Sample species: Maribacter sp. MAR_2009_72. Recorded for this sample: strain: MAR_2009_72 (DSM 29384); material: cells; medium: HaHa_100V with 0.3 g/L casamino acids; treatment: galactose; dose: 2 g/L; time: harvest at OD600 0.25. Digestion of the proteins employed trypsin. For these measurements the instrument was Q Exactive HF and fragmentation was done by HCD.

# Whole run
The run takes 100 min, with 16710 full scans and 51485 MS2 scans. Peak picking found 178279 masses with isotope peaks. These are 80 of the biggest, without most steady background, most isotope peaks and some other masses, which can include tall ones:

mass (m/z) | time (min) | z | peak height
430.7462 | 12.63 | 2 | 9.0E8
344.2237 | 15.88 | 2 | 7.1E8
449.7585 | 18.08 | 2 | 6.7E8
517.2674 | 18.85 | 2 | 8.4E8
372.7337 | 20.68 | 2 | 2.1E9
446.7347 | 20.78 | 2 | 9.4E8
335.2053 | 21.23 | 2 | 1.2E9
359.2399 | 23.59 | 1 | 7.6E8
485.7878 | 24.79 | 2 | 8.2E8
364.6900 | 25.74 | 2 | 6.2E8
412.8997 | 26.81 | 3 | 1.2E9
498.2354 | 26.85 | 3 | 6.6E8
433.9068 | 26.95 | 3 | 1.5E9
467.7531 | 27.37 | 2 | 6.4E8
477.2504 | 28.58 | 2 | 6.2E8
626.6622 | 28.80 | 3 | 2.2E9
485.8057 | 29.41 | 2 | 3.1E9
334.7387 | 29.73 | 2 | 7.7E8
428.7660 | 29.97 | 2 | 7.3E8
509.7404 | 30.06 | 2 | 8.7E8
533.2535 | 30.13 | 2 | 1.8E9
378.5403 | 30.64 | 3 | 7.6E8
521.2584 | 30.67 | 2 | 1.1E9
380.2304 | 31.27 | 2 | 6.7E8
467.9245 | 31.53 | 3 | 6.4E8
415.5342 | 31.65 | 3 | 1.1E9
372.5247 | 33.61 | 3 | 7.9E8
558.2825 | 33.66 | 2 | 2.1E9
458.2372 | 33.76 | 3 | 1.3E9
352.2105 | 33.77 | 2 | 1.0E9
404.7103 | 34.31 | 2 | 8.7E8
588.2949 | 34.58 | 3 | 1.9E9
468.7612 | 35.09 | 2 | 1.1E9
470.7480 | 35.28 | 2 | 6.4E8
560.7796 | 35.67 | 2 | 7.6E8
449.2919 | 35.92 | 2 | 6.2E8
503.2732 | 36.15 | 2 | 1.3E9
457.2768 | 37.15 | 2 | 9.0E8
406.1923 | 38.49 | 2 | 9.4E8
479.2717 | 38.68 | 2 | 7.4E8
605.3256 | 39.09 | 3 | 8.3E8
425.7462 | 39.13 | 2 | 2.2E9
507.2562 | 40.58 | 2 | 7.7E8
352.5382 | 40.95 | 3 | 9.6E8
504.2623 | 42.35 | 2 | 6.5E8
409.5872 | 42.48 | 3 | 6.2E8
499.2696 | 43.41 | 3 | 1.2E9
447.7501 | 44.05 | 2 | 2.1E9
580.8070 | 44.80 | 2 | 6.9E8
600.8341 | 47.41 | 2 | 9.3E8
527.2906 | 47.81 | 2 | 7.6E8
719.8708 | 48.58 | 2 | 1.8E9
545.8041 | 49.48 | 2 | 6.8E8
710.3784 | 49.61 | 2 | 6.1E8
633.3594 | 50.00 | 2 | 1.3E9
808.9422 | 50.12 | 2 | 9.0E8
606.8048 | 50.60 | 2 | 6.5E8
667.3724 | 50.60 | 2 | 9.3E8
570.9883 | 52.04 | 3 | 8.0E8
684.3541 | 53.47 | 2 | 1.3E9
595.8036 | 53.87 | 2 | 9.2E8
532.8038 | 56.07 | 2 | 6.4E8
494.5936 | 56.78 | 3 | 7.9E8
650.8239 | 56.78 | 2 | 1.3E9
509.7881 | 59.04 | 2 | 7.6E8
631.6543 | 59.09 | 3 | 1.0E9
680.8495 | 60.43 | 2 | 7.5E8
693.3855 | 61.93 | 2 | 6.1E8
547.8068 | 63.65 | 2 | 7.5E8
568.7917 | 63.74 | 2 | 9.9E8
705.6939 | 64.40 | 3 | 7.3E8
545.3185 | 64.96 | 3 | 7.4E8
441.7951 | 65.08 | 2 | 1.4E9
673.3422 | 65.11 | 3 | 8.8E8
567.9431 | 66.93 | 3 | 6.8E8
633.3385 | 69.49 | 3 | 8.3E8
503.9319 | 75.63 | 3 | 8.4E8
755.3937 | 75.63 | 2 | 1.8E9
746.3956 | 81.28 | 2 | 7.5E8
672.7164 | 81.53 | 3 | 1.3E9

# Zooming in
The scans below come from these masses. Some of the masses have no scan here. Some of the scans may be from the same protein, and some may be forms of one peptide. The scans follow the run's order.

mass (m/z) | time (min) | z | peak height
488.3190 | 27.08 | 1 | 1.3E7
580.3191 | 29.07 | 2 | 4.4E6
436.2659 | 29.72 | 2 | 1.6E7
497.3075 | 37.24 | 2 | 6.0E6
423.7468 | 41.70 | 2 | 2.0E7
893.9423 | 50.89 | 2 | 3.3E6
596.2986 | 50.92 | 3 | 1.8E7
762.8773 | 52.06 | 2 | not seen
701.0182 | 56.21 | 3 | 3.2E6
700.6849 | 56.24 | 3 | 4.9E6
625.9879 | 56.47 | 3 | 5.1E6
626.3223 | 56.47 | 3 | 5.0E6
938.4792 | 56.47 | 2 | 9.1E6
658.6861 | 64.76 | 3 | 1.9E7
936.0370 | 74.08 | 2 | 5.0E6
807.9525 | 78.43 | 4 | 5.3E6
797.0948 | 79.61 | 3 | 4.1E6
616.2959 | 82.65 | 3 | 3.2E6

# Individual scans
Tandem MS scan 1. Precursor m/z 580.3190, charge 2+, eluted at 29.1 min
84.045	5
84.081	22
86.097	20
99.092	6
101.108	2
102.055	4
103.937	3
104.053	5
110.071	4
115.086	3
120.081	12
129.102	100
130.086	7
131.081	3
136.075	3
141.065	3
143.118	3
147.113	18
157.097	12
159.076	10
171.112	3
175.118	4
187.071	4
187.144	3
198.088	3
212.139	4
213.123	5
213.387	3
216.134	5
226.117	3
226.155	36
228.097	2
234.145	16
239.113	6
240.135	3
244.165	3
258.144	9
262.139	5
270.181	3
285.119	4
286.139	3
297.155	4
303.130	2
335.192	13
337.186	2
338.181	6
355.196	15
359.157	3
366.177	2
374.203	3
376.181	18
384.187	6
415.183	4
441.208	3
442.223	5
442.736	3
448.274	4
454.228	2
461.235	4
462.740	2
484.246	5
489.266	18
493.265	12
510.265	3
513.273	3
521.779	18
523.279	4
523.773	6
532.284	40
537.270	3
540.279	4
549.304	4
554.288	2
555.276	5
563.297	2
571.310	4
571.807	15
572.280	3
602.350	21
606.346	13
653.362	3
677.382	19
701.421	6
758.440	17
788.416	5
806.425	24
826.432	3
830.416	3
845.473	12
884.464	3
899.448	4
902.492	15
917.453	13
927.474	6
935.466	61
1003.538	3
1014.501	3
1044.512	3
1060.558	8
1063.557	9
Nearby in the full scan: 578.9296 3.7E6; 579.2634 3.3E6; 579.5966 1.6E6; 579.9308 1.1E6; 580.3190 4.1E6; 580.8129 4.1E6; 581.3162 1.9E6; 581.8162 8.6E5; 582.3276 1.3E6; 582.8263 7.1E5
What each peak is:
147.113 y1
262.139 y2
376.181 y3
489.266 y4
602.350 y5
701.421 y6
758.440 y7
845.473 y8
902.492 y9
1003.538 y10
1060.558 y11
157.097 b2
258.144 b3
130.086 y1-17
359.157 y3-17
493.265 y10-18^2+
521.779 y11-18^2+
240.135 b3-18
297.155 b4-18
384.187 b5-18
441.208 b6-18
540.279 b7-18
653.362 b8-18
129.102 a2
571.310 prec-18^2+
571.807 prec-17^2+
131.081 GT-28 internal
141.065 GT-18 internal
159.076 GT internal
270.181 GVI internal
303.130 GTGS internal
84.081 imm K-17
86.097 imm L/I
101.108 imm K
Rank 1: VGTGSGVIINDK
Confidence: confident, 99%
Alternative assignments: -
From: a variant or close relative of Do/DeqQ family serine protease (SAMN05192545_3357, A0ABY0UWY4, Maribacter dokdonensis)

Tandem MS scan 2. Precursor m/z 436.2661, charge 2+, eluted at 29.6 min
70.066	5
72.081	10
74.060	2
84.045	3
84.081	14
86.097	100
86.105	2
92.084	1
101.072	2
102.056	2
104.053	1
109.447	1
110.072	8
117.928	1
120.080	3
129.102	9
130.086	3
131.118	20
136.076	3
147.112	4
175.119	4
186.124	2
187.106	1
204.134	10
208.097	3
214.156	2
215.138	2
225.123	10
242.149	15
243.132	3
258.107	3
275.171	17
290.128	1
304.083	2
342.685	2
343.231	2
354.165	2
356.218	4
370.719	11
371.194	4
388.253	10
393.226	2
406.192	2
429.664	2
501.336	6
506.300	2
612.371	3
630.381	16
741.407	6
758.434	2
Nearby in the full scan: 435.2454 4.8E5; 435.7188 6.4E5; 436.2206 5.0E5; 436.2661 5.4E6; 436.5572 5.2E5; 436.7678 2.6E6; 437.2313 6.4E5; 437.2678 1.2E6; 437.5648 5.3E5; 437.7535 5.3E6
What each peak is:
147.112 y1
204.134 y2
275.171 y3
388.253 y4
501.336 y5
630.381 y6
758.434 y7
242.149 b2
371.194 b3
129.102 y1-18
130.086 y1-17
186.124 y2-18
187.106 y2-17
612.371 y6-18
741.407 y7-17
370.719 y7-18^2+
225.123 b2-17
354.165 b3-17
214.156 a2
215.138 EI-28 internal
243.132 EI internal
258.107 QE internal
356.218 EII internal
84.045 imm E-18
84.081 imm K-17
86.097 imm L/I
101.072 imm Q
102.056 imm E
Rank 1: LQEIIAGK
Confidence: confident, 99%
Alternative assignments: -
From: Do/DeqQ family serine protease (SAMN05192545_3357, A0ABY0UWY4, Maribacter dokdonensis)

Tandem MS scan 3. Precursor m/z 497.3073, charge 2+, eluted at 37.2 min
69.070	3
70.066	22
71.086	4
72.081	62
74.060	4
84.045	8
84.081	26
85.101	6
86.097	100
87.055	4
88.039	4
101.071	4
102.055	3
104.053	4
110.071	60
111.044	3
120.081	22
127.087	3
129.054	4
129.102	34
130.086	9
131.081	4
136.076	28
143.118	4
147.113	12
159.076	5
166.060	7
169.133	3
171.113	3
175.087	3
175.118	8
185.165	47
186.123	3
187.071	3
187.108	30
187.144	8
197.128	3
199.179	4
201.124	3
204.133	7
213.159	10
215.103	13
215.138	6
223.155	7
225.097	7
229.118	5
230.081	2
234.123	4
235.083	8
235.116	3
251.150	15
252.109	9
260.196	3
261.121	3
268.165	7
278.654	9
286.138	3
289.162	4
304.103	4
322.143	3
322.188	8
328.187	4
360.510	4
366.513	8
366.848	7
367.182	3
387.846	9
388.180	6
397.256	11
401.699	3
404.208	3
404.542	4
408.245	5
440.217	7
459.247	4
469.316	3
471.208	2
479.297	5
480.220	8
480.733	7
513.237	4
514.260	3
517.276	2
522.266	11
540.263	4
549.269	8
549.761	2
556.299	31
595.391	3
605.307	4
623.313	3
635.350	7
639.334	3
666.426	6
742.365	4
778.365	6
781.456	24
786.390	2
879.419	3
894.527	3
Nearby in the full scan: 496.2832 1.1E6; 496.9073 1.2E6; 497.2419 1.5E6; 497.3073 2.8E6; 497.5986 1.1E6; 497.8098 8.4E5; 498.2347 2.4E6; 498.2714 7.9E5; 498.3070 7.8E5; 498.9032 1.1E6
What each peak is:
147.113 y1
260.196 y2
397.256 y3
595.391 y5
666.426 y6
781.456 y7
213.159 b2
328.187 b3
129.102 y1-18
130.086 y1-17
479.297 y4-17
185.165 a2
286.138 DAV internal
72.081 imm V
84.081 imm K-17
86.097 imm L/I
88.039 imm D
110.071 imm H
Rank 1: VLDAVVHIK
Confidence: confident, 99%
Alternative assignments: -
From: Do/DeqQ family serine protease (SAMN05192545_3357, A0ABY0UWY4, Maribacter dokdonensis)

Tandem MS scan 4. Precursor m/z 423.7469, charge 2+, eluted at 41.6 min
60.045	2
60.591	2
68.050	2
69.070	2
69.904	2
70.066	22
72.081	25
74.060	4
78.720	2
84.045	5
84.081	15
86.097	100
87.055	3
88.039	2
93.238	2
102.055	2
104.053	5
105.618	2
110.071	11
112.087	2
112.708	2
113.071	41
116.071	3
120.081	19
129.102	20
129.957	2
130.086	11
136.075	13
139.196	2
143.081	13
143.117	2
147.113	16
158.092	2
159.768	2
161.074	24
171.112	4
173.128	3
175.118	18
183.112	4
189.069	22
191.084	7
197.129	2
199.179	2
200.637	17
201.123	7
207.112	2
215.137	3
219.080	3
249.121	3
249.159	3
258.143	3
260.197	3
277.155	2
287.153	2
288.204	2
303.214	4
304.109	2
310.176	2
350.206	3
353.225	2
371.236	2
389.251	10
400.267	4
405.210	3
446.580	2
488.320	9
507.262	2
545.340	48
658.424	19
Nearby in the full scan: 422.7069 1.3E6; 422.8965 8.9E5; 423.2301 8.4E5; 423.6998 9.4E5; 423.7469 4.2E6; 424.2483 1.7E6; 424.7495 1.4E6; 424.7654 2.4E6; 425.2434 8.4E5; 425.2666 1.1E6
What each peak is:
175.118 y1
288.204 y2
389.251 y3
488.320 y4
545.340 y5
658.424 y6
189.069 b2
158.092 y1-17
371.236 y3-18
161.074 a2
143.117 LG-28 internal
171.112 LG internal
173.128 VT-28 internal
183.112 VT-18 internal
197.129 TI-18 internal
201.123 VT internal
215.137 TI internal
258.143 GVT internal
72.081 imm V
74.060 imm T
86.097 imm L/I
104.053 imm M
112.087 imm R-17
Rank 1: GMLGVTIR
Confidence: probable, 95%
Alternative assignments: -
From: Do/DeqQ family serine protease (SAMN05192545_3357, A0ABY0UWY4, Maribacter dokdonensis)

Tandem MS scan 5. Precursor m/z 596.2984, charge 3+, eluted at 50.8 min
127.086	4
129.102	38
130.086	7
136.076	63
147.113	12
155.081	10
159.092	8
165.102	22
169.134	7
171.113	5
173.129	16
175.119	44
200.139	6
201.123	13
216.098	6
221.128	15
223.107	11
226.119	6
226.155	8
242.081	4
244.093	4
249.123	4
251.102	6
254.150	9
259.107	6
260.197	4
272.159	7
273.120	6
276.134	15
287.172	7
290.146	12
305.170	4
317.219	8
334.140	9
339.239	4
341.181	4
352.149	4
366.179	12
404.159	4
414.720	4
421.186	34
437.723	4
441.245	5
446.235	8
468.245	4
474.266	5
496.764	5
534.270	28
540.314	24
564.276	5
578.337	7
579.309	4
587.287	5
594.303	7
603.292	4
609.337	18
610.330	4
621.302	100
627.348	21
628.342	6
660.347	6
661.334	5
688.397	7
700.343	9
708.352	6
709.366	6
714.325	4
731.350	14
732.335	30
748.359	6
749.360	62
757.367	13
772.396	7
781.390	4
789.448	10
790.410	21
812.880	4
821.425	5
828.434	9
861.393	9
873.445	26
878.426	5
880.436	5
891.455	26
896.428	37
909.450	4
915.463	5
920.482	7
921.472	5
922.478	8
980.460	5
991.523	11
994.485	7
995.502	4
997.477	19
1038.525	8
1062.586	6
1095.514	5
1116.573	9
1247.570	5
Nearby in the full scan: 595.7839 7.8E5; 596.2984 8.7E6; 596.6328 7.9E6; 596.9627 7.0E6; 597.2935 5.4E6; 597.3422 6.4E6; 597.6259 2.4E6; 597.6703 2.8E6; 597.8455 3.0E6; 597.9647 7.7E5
What each peak is:
175.119 y1
290.146 y2
421.186 y3
534.270 y4
621.302 y5
749.360 y6
896.428 y7
997.477 y8
1247.570 y10
200.139 b2
287.172 b3
441.245 b5
221.128 b5^2+
540.314 b6
627.348 b7
790.410 b8
891.455 b9
446.235 b9^2+
1038.525 b10
273.120 y2-17
404.159 y3-17
603.292 y5-18
731.350 y6-18
732.335 y6-17
366.179 y6-18^2+
878.426 y7-18
609.337 b7-18
305.170 b7-18^2+
772.396 b8-18
873.445 b9-18
437.723 b9-17^2+
127.086 PG-28 internal
155.081 PG internal
173.129 SL-28 internal
201.123 SL internal
216.098 QS internal
223.107 SY-28 internal
249.123 TF internal
251.102 SY internal
254.150 PGV internal
276.134 FQ internal
334.140 SYT-18 internal
341.181 SPGV internal
352.149 SYT internal
136.076 imm Y
Rank 1: KASPGVSYTFQSLMDR
Confidence: confident, 99%
Alternative assignments: -

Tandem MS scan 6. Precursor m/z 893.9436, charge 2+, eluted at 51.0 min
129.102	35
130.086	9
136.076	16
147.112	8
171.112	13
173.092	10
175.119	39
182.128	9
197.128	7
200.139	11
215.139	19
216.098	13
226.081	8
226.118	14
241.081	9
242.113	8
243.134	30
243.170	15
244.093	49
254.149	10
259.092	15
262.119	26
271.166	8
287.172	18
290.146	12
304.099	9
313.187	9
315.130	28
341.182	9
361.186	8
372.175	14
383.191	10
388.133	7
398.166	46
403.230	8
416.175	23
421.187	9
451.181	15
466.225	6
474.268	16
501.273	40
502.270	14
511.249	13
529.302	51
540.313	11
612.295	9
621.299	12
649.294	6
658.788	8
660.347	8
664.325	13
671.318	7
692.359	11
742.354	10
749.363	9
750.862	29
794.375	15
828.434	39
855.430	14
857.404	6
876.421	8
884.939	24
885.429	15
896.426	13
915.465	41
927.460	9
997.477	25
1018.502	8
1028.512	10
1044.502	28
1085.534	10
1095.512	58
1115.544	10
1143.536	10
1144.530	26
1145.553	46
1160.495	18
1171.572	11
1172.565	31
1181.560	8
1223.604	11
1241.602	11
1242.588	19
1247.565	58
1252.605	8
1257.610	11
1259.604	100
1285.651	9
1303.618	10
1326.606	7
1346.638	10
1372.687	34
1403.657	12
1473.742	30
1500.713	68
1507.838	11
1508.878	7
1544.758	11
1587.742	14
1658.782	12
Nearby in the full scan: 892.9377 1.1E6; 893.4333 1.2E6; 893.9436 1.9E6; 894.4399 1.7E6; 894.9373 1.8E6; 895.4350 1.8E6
Same neutral mass as scan 5, in a different charge state and at about the same time. Recurring here: that scan's y1, y2, y3, y5, y6, y7, y8 and y10.
What each peak is:
175.119 y1
290.146 y2
421.187 y3
621.299 y5
749.363 y6
896.426 y7
997.477 y8
1247.565 y10
1346.638 y11
1403.657 y12
1500.713 y13
750.862 y13^2+
1587.742 y14
794.375 y14^2+
1658.782 y15
200.139 b2
287.172 b3
540.313 b6
742.354 y13-17^2+
182.128 b2-18
511.249 b10-17^2+
884.939 prec-18^2+
885.429 prec-17^2+
242.113 SPG internal
254.149 PGV internal
341.182 SPGV internal
136.076 imm Y
Rank 1: KASPGVSYTFQSLMDR
Confidence: confident, 99%
Alternative assignments: -
Looks chimeric with: ENATINTESPAWAIDR, charge 2, m/z 894.44; its peaks: b2 244.093, b3 315.130, y3 403.230, b4 416.175, y4 474.268, y5 660.347, y7 828.434, y8 915.465, y9 1044.502, y10 1145.553, y11 1259.604, y12 1372.687, y14 1544.758

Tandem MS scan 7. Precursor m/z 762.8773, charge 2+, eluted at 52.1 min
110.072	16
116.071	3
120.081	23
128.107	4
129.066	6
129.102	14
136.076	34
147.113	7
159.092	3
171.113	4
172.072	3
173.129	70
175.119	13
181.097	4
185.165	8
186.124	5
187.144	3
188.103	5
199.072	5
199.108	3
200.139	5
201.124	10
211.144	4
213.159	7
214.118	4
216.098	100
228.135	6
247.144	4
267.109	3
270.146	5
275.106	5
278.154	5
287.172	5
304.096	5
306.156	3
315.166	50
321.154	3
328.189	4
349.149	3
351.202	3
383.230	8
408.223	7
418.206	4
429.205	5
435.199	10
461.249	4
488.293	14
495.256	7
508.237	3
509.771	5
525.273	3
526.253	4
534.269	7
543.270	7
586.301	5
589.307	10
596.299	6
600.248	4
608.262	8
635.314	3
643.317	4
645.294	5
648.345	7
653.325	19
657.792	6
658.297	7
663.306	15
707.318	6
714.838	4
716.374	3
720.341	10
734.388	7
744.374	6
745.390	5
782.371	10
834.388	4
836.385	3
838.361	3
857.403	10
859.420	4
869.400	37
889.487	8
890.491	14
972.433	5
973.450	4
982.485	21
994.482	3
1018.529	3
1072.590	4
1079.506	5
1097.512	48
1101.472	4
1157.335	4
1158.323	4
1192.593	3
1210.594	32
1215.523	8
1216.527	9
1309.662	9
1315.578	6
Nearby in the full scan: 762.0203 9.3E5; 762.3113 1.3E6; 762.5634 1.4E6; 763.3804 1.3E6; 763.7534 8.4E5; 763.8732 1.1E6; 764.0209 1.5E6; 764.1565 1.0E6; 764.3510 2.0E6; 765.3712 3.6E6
What each peak is:
147.113 y1
351.202 y3
408.223 y4
495.256 y5
596.299 y6
653.325 y7
782.371 y8
869.400 y9
435.199 y9^2+
982.485 y10
1097.512 y11
1210.594 y12
1309.662 y13
216.098 b2
315.166 b3
129.102 y1-18
635.314 y7-18
1079.506 y11-18
1192.593 y12-18
199.072 b2-17
526.253 b5-17
188.103 a2
287.172 a3
173.129 LS-28 internal
185.165 VI-28 internal
186.124 NV-28 internal
201.124 LS internal
213.159 VI internal
214.118 NV internal
328.189 VID internal
349.149 SGGF internal
120.081 imm F
Rank 1: TNVIDLSEGTSGGFK
Confidence: confident, 99%
Alternative assignments: -

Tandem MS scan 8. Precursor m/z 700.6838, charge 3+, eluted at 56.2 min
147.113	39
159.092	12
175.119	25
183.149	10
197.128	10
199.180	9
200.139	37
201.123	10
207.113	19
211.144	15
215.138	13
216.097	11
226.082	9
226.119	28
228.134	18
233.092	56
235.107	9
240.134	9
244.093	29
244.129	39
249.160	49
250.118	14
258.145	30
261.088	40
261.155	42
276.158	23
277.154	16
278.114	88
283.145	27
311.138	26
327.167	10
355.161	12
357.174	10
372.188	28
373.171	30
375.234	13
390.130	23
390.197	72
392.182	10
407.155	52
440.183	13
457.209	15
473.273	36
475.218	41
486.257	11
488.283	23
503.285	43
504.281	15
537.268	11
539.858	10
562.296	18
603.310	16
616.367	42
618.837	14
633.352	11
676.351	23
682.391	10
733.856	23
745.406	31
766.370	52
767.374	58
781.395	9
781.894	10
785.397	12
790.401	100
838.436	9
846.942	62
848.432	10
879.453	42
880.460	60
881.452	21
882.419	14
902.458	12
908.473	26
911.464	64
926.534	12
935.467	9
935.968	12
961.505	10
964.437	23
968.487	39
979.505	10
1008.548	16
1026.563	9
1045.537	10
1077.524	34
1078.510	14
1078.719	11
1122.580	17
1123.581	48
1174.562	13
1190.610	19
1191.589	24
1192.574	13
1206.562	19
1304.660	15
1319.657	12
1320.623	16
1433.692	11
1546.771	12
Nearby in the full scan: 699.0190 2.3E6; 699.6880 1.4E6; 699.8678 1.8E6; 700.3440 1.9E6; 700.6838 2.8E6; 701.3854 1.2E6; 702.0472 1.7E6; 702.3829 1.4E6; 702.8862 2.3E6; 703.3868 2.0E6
What each peak is:
147.113 y1
276.158 y2
390.197 y3
503.285 y4
616.367 y5
745.406 y6
908.473 y7
979.505 y8
676.351 y11^2+
733.856 y12^2+
790.401 y13^2+
846.942 y14^2+
911.464 y15^2+
968.487 y16^2+
278.114 b2
407.155 b3
258.145 y2-18
372.188 y3-18
373.171 y3-17
486.257 y4-17
961.505 y8-18
781.395 y13-18^2+
781.894 y13-17^2+
838.436 y14-17^2+
902.458 y15-18^2+
261.088 b2-17
390.130 b3-17
250.118 a2
357.174 NEI internal
Rank 1: YNEIIDRESAYEILNEK with an M+1 precursor
Confidence: confident, 99%
Alternative assignments: -

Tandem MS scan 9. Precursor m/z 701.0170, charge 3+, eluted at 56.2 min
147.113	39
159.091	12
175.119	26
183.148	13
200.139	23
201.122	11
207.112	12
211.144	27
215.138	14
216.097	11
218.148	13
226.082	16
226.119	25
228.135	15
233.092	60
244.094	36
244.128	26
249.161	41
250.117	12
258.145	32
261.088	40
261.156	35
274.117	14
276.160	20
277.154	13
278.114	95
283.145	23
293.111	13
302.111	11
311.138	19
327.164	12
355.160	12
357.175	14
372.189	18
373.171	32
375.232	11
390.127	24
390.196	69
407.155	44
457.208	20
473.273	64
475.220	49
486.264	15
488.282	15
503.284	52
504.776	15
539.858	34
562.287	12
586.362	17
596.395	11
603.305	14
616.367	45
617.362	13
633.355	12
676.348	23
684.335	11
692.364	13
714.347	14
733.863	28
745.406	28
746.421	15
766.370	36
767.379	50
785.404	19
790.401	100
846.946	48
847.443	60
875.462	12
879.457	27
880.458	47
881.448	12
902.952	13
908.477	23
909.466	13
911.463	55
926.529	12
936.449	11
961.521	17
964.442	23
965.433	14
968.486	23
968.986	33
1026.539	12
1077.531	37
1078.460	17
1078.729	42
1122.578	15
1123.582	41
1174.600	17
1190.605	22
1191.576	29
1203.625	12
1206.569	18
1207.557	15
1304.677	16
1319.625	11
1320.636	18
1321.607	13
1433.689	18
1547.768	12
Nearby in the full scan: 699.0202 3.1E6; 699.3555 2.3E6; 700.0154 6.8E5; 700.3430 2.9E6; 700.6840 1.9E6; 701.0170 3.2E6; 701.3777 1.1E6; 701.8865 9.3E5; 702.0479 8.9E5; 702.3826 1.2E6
What each peak is:
147.113 y1
276.160 y2
390.196 y3
503.284 y4
616.367 y5
745.406 y6
908.477 y7
676.348 y11^2+
733.863 y12^2+
790.401 y13^2+
846.946 y14^2+
911.463 y15^2+
968.486 y16^2+
278.114 b2
407.155 b3
1191.576 b10
258.145 y2-18
372.189 y3-18
373.171 y3-17
486.264 y4-17
902.952 y15-17^2+
261.088 b2-17
390.127 b3-17
250.117 a2
357.175 NEI internal
847.443 y14^2+ 13C
968.986 y16^2+ 13C
Rank 1: YNEIIDRESAYEILNEK with an M+2 precursor
Confidence: confident, 99%
Alternative assignments: -

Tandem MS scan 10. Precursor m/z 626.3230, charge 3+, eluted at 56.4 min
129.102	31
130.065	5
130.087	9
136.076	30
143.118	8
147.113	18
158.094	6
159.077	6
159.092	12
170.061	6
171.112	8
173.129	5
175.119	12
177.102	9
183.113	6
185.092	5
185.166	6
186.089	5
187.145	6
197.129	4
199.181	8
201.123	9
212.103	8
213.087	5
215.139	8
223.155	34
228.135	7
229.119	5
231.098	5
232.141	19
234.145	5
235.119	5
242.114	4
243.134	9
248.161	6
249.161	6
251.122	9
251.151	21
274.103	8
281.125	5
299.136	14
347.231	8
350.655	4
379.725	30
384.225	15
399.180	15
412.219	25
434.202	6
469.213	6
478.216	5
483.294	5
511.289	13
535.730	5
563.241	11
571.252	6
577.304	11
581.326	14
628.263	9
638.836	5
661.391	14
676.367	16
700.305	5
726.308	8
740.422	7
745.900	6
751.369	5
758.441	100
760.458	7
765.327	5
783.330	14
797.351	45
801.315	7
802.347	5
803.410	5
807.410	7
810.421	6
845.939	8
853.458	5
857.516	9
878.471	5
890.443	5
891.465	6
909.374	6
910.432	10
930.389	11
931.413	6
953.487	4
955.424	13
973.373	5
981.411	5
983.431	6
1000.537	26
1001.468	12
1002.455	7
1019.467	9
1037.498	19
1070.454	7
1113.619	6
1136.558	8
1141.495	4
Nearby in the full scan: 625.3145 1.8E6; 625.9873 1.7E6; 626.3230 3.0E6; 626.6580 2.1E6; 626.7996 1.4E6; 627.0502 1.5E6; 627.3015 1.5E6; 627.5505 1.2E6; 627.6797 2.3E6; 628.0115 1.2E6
What each peak is:
147.113 y1
248.161 y2
347.231 y3
661.391 y6
758.441 y7
379.725 y7^2+
857.516 y8
159.077 b2
129.102 y1-18
130.087 y1-17
740.422 y7-18
242.114 b3-18
563.241 b6-18
726.308 b7-18
783.330 b8-18
930.389 b9-18
281.125 PSN-18 internal
299.136 PSN internal
412.219 PSNI internal
511.289 PSNIV internal
136.076 imm Y
Rank 1: TGTYTGYGFAVPSNIVTK with an M+1 precursor
Confidence: probable, 90%
Alternative assignments: -
From: Do/DeqQ family serine protease (SAMN05192545_3357, A0ABY0UWY4, Maribacter dokdonensis)

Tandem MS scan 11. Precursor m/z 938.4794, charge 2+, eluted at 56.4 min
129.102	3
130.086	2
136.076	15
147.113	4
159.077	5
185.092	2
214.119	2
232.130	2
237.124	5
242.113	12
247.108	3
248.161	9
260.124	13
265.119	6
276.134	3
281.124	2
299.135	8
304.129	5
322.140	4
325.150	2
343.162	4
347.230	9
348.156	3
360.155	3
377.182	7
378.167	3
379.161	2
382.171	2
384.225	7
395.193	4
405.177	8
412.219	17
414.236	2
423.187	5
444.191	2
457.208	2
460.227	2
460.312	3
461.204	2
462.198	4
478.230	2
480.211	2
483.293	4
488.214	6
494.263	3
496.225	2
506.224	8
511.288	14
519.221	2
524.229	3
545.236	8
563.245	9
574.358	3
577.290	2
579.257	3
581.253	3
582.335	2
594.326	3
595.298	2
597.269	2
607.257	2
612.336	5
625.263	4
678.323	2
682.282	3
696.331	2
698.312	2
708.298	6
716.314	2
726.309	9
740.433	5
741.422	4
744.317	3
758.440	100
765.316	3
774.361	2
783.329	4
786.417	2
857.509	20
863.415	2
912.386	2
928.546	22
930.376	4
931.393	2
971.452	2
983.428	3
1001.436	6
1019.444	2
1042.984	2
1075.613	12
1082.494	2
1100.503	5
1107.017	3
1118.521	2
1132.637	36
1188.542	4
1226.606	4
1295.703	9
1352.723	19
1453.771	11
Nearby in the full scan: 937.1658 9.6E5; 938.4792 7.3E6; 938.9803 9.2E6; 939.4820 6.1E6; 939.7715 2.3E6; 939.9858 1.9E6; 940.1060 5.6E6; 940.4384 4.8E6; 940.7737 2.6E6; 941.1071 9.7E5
What each peak is:
147.113 y1
248.161 y2
347.230 y3
460.312 y4
574.358 y5
758.440 y7
857.509 y8
928.546 y9
1075.613 y10
1132.637 y11
1295.703 y12
1352.723 y13
1453.771 y14
159.077 b2
260.124 b3
423.187 b4
581.253 b6
744.317 b7
1019.444 b10
1118.521 b11
129.102 y1-18
130.086 y1-17
740.433 y7-18
242.113 b3-18
405.177 b4-18
506.224 b5-18
563.245 b6-18
726.309 b7-18
783.329 b8-18
1001.436 b10-18
1100.503 b11-18
232.130 a3
395.193 a4
185.092 PS internal
237.124 TY-28 internal
247.108 TY-18 internal
265.119 TY internal
276.134 GFA internal
281.124 PSN-18 internal
299.135 PSN internal
304.129 GTY-18 internal
322.140 GTY internal
379.161 TGYG internal
412.219 PSNI internal
414.236 SNIV internal
511.288 PSNIV internal
612.336 PSNIVT internal
136.076 imm Y
Rank 1: TGTYTGYGFAVPSNIVTK
Confidence: confident, 99%
Alternative assignments: -
From: Do/DeqQ family serine protease (SAMN05192545_3357, A0ABY0UWY4, Maribacter dokdonensis)

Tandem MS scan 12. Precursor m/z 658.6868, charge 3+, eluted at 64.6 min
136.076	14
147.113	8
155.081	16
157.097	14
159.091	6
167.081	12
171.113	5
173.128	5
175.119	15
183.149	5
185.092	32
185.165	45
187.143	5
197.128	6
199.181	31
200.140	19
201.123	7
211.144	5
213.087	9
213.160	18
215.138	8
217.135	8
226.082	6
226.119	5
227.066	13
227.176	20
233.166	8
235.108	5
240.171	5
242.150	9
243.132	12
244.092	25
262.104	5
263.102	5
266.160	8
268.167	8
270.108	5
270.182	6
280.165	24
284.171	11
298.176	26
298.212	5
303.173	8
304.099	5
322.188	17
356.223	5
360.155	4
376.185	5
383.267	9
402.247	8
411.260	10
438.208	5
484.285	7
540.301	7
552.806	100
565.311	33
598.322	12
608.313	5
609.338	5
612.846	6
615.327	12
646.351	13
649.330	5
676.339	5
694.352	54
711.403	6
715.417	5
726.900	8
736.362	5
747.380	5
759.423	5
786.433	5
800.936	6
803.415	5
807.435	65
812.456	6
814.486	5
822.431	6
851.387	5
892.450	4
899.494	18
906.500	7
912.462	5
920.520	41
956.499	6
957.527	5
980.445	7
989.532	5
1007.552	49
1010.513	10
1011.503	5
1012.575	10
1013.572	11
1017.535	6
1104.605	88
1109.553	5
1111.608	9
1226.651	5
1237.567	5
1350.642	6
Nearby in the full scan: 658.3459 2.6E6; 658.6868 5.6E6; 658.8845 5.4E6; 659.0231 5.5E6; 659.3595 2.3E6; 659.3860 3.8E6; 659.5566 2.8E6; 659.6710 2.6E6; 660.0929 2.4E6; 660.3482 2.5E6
What each peak is:
262.104 y2
227.176 b2
298.212 b3
1111.608 b10
612.846 b11^2+
726.900 b13^2+
244.092 y2-18
199.181 a2
Rank 1: IIAKPESDKELIDFLEN
Confidence: likely, 75%
Alternative assignments: -

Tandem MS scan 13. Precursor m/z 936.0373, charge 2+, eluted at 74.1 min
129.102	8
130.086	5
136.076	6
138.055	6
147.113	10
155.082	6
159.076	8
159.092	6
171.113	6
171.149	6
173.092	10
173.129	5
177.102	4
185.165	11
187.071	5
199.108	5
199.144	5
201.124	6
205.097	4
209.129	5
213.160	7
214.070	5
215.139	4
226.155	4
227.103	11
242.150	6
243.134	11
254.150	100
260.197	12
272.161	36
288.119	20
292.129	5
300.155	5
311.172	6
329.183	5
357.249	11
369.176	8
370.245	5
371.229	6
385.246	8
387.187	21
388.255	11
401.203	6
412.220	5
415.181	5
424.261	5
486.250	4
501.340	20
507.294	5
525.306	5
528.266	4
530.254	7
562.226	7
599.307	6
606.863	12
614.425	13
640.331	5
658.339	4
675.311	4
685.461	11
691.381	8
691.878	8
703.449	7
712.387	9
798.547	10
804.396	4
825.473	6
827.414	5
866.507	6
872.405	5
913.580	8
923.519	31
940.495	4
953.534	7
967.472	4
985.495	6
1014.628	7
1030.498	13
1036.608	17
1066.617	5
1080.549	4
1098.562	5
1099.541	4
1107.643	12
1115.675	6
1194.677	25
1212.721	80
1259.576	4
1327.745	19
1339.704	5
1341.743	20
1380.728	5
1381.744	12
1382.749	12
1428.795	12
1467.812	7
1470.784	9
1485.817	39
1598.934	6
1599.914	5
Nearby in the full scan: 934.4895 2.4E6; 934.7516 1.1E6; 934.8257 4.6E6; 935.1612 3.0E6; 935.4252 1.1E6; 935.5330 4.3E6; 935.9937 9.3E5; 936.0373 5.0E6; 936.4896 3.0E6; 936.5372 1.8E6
What each peak is:
147.113 y1
260.197 y2
388.255 y3
501.340 y4
614.425 y5
685.461 y6
798.547 y7
913.580 y8
1014.628 y9
1115.675 y10
1212.721 y11
606.863 y11^2+
1327.745 y12
1428.795 y13
1485.817 y14
173.092 b2
272.161 b3
385.246 b4
658.339 b7
129.102 y1-18
130.086 y1-17
370.245 y3-18
371.229 y3-17
1467.812 y14-18
155.082 b2-18
254.150 b3-18
525.306 b6-18
640.331 b7-18
357.249 a4
159.076 GT internal
171.113 IG internal
173.129 TV-28 internal
185.165 VI-28 internal
199.108 PT internal
201.124 TV internal
213.160 VI internal
242.150 LQ internal
300.155 PTT internal
387.187 IGTD internal
401.203 TDLA internal
415.181 TDPT internal
528.266 PTTDL internal
599.307 PTTDLA internal
Rank 1: ATVIGTDPTTDLALLQIK with an M+1 precursor
Confidence: confident, 99%
Alternative assignments: -
From: Do/DeqQ family serine protease (SAMN05192545_3357, A0ABY0UWY4, Maribacter dokdonensis)

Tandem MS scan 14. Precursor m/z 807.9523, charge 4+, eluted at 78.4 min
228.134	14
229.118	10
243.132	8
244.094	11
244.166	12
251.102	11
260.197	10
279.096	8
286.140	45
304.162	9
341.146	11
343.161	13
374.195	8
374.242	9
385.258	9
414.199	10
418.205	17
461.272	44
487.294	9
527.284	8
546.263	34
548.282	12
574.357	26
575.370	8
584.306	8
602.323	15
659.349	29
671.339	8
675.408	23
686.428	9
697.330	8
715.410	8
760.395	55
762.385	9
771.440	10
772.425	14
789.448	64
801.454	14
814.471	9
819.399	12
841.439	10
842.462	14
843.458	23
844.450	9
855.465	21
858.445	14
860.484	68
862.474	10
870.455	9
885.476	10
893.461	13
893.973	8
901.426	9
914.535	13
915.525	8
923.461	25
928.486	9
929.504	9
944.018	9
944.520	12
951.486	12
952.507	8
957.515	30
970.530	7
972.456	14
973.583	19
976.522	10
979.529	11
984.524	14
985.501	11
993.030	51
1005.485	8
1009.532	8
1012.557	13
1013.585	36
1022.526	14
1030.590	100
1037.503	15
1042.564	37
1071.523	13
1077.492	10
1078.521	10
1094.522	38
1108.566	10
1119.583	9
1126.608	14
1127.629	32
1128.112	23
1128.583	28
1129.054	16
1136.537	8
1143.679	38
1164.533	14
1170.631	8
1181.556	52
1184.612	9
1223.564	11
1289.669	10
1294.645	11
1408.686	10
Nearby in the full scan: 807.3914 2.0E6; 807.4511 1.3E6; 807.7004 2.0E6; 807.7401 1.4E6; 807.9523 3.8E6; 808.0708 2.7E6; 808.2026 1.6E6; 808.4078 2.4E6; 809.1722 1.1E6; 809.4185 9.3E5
What each peak is:
260.197 y2
374.242 y3
461.272 y4
574.357 y5
675.408 y6
789.448 y7
860.484 y8
973.583 y9
487.294 y9^2+
1030.590 y10
1143.679 y11
929.504 y18^2+
885.476 y25^3+
686.428 b6
801.454 b7
914.535 b8
855.465 b15^2+
957.515 b17^2+
993.030 b18^2+
1042.564 b19^2+
771.440 y7-18
772.425 y7-17
842.462 y8-18
843.458 y8-17
814.471 y16-18^2+
984.524 b18-17^2+
228.134 NL internal
229.118 ID internal
244.094 DQ internal
341.146 PDQ internal
602.323 PLYID internal
Rank 1: AKPLYIDLVNKNPDQFGAVLGLANTLSNLK with an M+2 precursor
Confidence: confident, 99%
Alternative assignments: -

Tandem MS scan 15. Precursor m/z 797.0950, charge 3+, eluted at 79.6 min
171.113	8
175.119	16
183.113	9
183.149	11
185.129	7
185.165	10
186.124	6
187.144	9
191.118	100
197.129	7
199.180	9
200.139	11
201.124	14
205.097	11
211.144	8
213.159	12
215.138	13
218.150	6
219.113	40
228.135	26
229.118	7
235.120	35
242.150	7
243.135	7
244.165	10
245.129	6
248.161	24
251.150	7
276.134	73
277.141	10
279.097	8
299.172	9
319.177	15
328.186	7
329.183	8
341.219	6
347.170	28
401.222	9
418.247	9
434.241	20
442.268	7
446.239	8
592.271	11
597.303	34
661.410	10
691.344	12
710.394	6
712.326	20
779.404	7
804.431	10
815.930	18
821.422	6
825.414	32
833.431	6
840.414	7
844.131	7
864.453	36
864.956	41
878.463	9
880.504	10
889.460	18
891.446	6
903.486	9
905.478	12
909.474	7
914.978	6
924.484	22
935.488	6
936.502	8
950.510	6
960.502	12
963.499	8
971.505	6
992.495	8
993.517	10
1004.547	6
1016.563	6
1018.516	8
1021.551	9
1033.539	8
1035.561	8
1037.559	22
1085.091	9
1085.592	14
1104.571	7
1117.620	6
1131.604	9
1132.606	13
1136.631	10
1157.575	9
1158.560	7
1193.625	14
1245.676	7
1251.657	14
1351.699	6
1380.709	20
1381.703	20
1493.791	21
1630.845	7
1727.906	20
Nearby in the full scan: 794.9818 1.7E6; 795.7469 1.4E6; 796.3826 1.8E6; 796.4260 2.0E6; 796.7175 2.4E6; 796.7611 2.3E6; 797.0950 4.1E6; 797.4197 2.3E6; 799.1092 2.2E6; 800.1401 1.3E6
What each peak is:
248.161 y2
434.241 y3
597.303 y4
712.326 y5
825.414 y6
924.484 y7
1037.559 y8
1380.709 y11
1493.791 y12
1630.845 y13
815.930 y13^2+
1727.906 y14
864.453 y14^2+
914.978 y15^2+
1085.091 y19^2+
219.113 b2
276.134 b3
347.170 b4
446.239 b5
191.118 a2
319.177 a4
418.247 a5
171.113 AV internal
185.165 VL-28 internal
187.144 LT-28 internal
197.129 LT-18 internal
201.124 ID-28 internal
205.097 FG internal
213.159 VL internal
215.138 LT internal
228.135 GAV internal
229.118 ID internal
235.120 PH internal
243.135 LE internal
251.150 HL internal
279.097 DY internal
328.186 DVL internal
341.219 GAVL internal
592.271 PHLED internal
691.344 PHLEDV internal
864.956 y14^2+ 13C
1085.592 y19^2+ 13C
1381.703 y11 13C
Rank 1: AFGAVLTPHLEDVLVIDYWTK with an M+2 precursor
Confidence: confident, 99%
Alternative assignments: -

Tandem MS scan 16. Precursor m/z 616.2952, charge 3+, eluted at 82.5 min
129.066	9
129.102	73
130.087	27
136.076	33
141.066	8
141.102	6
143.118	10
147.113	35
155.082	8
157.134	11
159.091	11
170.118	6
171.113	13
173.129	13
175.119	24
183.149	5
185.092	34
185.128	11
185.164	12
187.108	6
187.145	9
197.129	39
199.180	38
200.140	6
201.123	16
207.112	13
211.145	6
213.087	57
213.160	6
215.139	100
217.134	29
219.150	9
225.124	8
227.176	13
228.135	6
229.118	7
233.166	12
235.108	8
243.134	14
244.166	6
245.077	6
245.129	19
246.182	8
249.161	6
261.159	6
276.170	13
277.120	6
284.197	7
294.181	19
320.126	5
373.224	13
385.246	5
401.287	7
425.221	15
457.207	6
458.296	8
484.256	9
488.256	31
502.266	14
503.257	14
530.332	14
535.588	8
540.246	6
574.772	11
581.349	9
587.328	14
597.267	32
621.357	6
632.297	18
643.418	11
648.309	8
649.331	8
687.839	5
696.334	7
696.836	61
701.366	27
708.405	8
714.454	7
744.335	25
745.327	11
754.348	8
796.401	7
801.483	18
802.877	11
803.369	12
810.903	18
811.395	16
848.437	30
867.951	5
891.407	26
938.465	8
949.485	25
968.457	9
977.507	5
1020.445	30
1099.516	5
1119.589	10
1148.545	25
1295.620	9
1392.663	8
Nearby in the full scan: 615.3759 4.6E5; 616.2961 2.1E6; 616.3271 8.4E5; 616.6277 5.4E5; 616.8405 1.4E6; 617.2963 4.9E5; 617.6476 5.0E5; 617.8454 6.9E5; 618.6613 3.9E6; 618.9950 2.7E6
What each peak is:
147.113 y1
294.181 y2
425.221 y3
540.246 y4
597.267 y5
744.335 y6
891.407 y7
1020.445 y8
1148.545 y9
574.772 y9^2+
1295.620 y10
648.309 y10^2+
1392.663 y11
696.836 y11^2+
754.348 y12^2+
802.877 y13^2+
535.588 y13^3+
243.134 b2
129.102 y1-18
130.087 y1-17
276.170 y2-18
687.839 y11-18^2+
225.124 b2-18
938.465 b8-18
215.139 a2
320.126 FGD internal
373.224 PFK internal
457.207 PDPF internal
502.266 PFKE internal
649.331 PFKEF internal
796.401 PFKEFF internal
Rank 1: ELPDPFKEFFGDMFK
Confidence: confident, 99%
Alternative assignments: -
From: Do/DeqQ family serine protease (SAMN05192545_3357, A0ABY0UWY4, Maribacter dokdonensis)

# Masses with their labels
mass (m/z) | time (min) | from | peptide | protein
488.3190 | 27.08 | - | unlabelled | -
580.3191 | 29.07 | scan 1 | VGTGSGVIINDK | a variant or close relative of Do/DeqQ family serine protease (A0ABY0UWY4)
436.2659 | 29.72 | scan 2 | LQEIIAGK | Do/DeqQ family serine protease (A0ABY0UWY4)
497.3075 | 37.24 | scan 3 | VLDAVVHIK | Do/DeqQ family serine protease (A0ABY0UWY4)
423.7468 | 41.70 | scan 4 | GMLGVTIR | Do/DeqQ family serine protease (A0ABY0UWY4)
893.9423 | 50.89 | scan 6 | KASPGVSYTFQSLMDR | -
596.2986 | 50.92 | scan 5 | KASPGVSYTFQSLMDR | -
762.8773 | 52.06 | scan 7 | TNVIDLSEGTSGGFK | -
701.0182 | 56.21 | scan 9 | YNEIIDRESAYEILNEK with an M+2 precursor | -
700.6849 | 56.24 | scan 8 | YNEIIDRESAYEILNEK with an M+1 precursor | -
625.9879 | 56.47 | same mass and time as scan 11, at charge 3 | TGTYTGYGFAVPSNIVTK | Do/DeqQ family serine protease (A0ABY0UWY4)
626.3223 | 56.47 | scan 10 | TGTYTGYGFAVPSNIVTK with an M+1 precursor | Do/DeqQ family serine protease (A0ABY0UWY4)
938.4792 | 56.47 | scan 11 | TGTYTGYGFAVPSNIVTK | Do/DeqQ family serine protease (A0ABY0UWY4)
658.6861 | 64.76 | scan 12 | IIAKPESDKELIDFLEN (uncertain) | -
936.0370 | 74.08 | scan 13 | ATVIGTDPTTDLALLQIK with an M+1 precursor | Do/DeqQ family serine protease (A0ABY0UWY4)
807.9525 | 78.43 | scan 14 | AKPLYIDLVNKNPDQFGAVLGLANTLSNLK with an M+2 precursor | -
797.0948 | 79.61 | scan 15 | AFGAVLTPHLEDVLVIDYWTK with an M+2 precursor | -
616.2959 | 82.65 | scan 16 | ELPDPFKEFFGDMFK | Do/DeqQ family serine protease (A0ABY0UWY4)

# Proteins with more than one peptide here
- Scans 1, 2, 3, 4, 10, 11, 13 and 16: 7 peptides of Do/DeqQ family serine protease (SAMN05192545_3357, A0ABY0UWY4, Maribacter dokdonensis) or of its close relatives.